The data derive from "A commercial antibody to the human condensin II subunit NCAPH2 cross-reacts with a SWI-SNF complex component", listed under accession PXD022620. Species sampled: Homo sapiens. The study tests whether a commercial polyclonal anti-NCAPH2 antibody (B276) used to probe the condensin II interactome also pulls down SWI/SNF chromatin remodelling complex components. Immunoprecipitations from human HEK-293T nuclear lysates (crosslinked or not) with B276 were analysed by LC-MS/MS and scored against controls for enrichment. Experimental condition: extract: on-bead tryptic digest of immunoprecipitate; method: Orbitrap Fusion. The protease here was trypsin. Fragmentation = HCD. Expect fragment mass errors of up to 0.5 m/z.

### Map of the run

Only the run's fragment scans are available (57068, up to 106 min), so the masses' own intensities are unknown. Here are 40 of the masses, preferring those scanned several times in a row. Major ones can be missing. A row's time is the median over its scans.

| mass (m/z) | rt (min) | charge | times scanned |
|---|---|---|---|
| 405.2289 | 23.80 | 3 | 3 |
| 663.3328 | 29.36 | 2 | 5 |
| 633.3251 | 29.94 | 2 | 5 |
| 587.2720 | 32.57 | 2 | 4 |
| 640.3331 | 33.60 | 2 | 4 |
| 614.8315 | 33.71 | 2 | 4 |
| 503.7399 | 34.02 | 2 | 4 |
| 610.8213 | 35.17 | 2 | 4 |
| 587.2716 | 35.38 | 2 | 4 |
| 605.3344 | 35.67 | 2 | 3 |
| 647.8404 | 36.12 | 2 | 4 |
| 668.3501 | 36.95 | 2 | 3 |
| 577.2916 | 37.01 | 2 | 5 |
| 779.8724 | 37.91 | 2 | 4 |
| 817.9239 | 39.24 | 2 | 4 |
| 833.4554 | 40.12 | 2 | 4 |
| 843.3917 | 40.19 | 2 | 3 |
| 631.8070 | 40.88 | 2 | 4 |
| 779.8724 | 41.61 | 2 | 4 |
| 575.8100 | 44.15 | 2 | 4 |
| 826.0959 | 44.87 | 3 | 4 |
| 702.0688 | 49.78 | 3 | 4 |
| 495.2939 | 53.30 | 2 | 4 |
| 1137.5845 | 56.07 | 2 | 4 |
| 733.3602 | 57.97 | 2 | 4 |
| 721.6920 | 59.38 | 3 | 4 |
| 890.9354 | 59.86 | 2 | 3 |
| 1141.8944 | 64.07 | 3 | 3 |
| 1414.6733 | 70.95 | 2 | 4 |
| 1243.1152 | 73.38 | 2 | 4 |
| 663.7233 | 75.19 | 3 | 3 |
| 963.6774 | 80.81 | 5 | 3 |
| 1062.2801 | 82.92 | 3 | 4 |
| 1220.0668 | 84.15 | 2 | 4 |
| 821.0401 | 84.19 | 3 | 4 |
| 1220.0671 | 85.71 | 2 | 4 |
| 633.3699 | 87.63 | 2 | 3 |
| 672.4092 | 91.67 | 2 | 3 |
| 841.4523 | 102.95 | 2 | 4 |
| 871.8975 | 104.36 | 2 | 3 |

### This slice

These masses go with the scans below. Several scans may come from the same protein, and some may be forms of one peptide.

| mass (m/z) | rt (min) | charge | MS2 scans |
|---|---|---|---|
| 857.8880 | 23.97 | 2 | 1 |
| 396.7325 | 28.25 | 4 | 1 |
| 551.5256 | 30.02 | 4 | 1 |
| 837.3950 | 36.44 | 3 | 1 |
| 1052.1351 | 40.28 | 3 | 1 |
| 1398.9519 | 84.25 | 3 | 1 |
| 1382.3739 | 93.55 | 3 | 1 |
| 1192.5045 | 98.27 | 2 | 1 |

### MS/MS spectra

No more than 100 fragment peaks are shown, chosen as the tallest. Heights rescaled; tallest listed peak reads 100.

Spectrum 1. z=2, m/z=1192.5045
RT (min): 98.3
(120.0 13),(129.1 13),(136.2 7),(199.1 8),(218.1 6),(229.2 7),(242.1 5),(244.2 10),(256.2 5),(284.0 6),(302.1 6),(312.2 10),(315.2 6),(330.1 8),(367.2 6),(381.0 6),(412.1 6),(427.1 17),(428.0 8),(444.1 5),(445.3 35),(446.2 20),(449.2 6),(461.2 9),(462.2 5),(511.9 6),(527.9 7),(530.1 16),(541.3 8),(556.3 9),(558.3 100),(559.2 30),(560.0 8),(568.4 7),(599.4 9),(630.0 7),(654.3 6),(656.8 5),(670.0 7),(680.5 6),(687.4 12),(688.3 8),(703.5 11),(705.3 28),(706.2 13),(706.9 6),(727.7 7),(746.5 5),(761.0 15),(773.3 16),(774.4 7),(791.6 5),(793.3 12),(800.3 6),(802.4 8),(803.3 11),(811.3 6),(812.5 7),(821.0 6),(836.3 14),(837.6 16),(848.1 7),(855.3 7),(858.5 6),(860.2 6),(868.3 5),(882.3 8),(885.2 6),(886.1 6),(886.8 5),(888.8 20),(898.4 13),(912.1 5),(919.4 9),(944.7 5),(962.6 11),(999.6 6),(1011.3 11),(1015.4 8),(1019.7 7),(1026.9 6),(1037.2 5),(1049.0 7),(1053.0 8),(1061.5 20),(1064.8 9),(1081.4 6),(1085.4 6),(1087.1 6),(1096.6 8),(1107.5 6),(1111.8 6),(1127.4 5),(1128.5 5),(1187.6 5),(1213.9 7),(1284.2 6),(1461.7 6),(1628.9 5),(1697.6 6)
Peak annotations: 120.0 = immonium F | 129.1 = y1-H2O | 229.2 = b2 | 312.2 = b3-H2O | 330.1 = b3 | 427.1 = b4-H2O | 445.3 = b4 | 461.2 = y3 | 541.3 = y4-NH3 or b5-NH3 | 558.3 = y4 or b5 | 687.4 = y5 | 705.3 = b6 | 706.2 = b6 M+1 | 836.3 = b7 | 1187.6 = y9 | 1697.6 = b14
Putative peptide: [+42.0106]-ADTDLFMECEEEELEPWQK, 90%

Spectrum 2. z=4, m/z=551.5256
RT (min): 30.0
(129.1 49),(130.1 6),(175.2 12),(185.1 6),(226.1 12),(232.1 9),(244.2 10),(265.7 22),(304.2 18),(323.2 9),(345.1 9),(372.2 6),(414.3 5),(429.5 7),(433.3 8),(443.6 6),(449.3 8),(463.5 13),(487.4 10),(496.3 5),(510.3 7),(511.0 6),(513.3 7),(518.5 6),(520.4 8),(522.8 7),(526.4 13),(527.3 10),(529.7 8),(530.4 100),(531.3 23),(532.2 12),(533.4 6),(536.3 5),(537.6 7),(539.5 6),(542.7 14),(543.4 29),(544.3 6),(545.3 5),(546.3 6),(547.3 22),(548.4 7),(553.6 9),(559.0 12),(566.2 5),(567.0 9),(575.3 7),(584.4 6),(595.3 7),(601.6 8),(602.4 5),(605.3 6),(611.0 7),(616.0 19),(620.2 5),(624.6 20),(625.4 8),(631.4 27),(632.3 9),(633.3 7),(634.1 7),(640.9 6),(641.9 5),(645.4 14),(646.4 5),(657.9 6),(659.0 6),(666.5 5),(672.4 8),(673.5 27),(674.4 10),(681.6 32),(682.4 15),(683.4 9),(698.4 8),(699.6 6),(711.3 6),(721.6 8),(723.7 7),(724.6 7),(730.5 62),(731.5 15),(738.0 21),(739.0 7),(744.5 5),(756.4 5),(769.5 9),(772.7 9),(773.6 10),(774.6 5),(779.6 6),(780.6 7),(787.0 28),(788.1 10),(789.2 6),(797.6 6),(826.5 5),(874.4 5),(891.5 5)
Peak annotations: 175.2 = y1 | 265.7 = y4++ | 487.4 = y8++ | 530.4 = y4 | 531.3 = y4 M+1 | 547.3 = p-H2O++++ | 616.0 = b10++ | 681.6 = y11++ | 730.5 = b12++
Putative peptide: EPEELDQLYLDDVNEIIR, 90%

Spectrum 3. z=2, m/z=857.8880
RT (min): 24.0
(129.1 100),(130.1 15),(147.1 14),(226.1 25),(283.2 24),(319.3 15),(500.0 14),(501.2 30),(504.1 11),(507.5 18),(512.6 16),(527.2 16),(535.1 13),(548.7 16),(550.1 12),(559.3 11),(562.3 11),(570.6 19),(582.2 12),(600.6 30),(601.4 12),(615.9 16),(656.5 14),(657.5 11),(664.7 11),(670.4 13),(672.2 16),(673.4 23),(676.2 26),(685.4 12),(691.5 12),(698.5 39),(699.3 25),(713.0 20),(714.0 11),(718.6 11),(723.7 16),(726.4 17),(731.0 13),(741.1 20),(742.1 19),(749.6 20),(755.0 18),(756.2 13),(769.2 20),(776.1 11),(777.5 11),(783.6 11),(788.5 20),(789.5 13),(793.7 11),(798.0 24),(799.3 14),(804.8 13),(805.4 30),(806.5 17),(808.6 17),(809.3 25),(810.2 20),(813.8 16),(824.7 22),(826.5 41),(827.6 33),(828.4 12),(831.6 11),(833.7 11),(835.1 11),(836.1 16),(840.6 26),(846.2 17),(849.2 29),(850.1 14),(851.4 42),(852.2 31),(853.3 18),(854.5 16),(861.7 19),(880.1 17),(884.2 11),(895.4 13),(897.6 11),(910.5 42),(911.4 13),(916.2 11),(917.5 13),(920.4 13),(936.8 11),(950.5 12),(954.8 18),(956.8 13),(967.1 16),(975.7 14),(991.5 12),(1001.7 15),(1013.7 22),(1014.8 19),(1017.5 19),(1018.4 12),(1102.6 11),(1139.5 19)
Peak annotations: 129.1 = y1-H2O | 147.1 = y1 | 283.2 = b3-H2O | 319.3 = y3 | 670.4 = a6 | 691.5 = y6 | 698.5 = b6 | 777.5 = b7-H2O | 805.4 = y8 | 806.5 = y8 M+1 | 849.2 = p-H2O++ | 910.5 = b8 | 911.4 = b8 M+1 | 920.4 = y9 | 950.5 = b9-NH3 | 1017.5 = y10 | 1018.4 = y10 M+1 | 1139.5 = b11
Putative peptide: GRSSFYPDGGDQETAK, 99%

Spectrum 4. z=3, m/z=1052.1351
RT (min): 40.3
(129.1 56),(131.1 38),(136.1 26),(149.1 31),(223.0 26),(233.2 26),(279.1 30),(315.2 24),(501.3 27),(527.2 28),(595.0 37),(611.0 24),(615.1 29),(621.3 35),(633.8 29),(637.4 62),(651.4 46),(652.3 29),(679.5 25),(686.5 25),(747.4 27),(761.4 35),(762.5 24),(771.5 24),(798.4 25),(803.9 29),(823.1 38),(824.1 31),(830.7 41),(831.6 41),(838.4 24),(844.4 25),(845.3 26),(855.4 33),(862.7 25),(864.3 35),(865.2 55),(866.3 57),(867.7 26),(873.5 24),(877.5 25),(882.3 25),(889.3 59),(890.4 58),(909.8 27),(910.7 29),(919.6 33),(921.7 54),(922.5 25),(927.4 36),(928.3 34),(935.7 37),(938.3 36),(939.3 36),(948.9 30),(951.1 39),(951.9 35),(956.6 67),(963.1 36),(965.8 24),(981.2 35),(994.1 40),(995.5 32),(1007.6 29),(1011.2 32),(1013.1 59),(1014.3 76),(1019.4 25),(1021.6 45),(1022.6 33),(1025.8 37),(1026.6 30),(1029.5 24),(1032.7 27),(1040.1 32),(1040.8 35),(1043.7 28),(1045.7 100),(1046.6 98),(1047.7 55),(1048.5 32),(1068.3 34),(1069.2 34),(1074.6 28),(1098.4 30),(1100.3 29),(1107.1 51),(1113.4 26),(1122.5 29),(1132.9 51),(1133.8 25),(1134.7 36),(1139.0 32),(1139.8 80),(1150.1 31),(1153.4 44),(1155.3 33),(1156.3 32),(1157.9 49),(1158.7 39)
Peak annotations: 136.1 = immonium Y | 595.0 = b10++ | 651.4 = b11++ or b5-NH3 | 761.4 = y6 | 823.1 = b14++ | 873.5 = y7-NH3 | 877.5 = y14++ | 910.7 = y23+++ | 1007.6 = b17-H2O++ | 1021.6 = y8 | 1022.6 = y8 M+1 | 1098.4 = y19++ | 1122.5 = y9 | 1132.9 = b19++
Putative peptide: WTHDKYQGDGIVEDEEETMENNEEKK picked at isotope +1, 70%

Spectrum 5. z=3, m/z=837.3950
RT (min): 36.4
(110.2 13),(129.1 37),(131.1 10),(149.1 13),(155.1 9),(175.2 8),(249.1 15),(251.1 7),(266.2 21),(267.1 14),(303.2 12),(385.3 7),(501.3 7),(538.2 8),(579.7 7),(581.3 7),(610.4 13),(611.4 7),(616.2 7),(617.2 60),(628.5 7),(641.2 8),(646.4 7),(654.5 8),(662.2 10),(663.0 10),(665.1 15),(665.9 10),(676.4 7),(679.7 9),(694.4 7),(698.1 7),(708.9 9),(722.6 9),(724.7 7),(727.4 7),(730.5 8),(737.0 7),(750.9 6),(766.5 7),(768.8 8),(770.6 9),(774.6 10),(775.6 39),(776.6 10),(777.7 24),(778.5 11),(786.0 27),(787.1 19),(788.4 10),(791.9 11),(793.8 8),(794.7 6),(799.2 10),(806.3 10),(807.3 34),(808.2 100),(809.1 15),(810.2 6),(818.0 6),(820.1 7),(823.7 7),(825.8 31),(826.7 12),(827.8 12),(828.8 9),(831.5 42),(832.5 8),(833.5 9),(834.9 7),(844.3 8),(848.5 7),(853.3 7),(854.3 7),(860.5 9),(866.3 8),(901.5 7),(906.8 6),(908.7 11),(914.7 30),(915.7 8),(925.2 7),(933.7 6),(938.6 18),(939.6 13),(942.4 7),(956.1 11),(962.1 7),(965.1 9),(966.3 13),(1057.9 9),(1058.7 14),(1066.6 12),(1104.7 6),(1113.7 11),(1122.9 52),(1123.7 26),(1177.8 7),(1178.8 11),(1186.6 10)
Peak annotations: no assignments
Putative peptide: unassigned

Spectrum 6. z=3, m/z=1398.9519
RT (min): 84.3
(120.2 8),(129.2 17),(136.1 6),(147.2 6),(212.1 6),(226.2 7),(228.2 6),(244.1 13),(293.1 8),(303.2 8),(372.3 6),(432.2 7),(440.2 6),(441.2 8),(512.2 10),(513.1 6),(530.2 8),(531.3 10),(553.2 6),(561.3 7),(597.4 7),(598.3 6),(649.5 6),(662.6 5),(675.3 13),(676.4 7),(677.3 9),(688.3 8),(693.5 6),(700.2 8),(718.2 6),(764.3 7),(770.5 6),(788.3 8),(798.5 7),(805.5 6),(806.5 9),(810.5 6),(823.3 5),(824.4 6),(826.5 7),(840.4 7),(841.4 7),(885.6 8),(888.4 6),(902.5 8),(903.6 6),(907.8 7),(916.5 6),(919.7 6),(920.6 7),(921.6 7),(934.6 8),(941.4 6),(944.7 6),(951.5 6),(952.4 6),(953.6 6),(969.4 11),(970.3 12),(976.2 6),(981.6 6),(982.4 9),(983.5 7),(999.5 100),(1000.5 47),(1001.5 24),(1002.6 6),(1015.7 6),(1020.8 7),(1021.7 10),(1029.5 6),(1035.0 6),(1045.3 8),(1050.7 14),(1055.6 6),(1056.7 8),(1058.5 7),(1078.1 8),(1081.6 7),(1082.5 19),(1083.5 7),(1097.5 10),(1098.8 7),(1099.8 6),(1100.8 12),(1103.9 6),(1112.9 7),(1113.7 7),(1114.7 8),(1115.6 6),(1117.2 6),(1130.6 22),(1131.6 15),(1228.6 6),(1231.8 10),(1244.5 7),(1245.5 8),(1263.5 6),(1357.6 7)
Peak annotations: no assignments
Putative peptide: none found

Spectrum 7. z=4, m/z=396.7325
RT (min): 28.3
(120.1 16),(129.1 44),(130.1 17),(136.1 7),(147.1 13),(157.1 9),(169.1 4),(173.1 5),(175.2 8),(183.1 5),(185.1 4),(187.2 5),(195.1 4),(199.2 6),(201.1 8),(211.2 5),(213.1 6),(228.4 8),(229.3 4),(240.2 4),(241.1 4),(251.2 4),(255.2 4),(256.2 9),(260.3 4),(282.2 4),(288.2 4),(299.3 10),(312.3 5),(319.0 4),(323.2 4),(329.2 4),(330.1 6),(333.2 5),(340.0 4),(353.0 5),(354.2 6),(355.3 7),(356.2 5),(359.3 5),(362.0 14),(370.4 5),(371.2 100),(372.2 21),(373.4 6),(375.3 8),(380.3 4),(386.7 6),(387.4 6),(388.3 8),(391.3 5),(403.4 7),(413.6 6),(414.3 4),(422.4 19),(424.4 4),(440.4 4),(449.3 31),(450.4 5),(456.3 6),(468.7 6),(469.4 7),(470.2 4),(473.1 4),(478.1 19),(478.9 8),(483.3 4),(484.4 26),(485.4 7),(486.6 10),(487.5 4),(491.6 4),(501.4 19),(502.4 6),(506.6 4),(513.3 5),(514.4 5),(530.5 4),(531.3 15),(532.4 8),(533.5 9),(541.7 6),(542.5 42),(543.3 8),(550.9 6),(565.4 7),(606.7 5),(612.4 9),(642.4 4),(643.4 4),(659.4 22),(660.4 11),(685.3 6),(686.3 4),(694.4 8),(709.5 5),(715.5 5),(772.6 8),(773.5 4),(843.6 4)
Peak annotations: 129.1 = a1 or y1-H2O | 147.1 = y1 | 256.2 = b2 | 371.2 = b3 or b6++ | 375.3 = y3 | 422.4 = y7++ | 484.4 = b4 | 485.4 = b4 M+1 | 486.6 = y8++ | 531.3 = y4 | 612.4 = b5 | 659.4 = y5 | 660.4 = y5 M+1 | 772.6 = y6 | 773.5 = y6 M+1 | 843.6 = y7
Putative peptide: RVDIQEALKRPMK, 99%

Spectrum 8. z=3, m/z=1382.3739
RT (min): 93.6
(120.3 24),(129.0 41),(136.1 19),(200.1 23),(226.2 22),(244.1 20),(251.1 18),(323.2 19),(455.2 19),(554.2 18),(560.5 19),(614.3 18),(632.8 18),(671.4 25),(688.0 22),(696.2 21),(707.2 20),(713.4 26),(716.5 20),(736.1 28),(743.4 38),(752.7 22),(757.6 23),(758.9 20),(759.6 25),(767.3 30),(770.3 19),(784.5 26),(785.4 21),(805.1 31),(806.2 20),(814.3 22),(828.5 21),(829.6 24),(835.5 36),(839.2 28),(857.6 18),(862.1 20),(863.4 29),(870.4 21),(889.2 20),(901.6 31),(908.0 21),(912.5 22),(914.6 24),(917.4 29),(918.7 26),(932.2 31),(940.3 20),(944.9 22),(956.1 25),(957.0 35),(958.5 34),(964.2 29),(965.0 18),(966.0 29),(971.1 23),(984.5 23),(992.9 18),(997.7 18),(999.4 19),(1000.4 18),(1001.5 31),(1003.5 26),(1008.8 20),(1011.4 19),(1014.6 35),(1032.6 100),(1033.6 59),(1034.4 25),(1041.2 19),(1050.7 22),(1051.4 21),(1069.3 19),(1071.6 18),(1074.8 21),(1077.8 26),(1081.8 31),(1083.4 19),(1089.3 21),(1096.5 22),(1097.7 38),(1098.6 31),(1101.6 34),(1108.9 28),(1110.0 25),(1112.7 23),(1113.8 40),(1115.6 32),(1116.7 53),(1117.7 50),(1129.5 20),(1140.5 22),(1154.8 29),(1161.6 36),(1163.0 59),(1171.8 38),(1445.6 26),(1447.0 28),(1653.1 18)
Peak annotations: 120.3 = immonium F | 129.0 = y1-H2O | 455.2 = b4 | 560.5 = y5 | 757.6 = b14++ | 857.6 = b16++ | 914.6 = b8 | 957.0 = b18++ | 984.5 = b9-NH3 | 1001.5 = b9 | 1032.6 = y9 | 1033.6 = y9 M+1 | 1041.2 = b20++ | 1097.7 = b21++ | 1116.7 = y20++ | 1161.6 = y10
Putative peptide: EPVEETTKSPSDVNISAQPALSNFISQLEPEVFNSLVK picked at isotope +1, 90%

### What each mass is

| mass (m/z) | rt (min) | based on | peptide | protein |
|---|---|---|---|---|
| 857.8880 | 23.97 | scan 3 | GRSSFYPDGGDQETAK | BCLAF1 |
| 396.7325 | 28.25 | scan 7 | RVDIQEALKRPMK | SMARCD3 |
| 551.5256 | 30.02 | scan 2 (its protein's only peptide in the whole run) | EPEELDQLYLDDVNEIIR | NFATC1 (rests on one peptide) |
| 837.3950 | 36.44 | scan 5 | unlabelled | - |
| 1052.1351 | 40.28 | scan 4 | WTHDKYQGDGIVEDEEETMENNEEKK picked at isotope +1 (uncertain) | BCLAF1, if the peptide is right |
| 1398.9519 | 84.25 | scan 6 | unlabelled | - |
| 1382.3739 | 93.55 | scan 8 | EPVEETTKSPSDVNISAQPALSNFISQLEPEVFNSLVK picked at isotope +1 | TASOR |
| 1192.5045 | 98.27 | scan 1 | [+42.0106]-ADTDLFMECEEEELEPWQK | POGZ |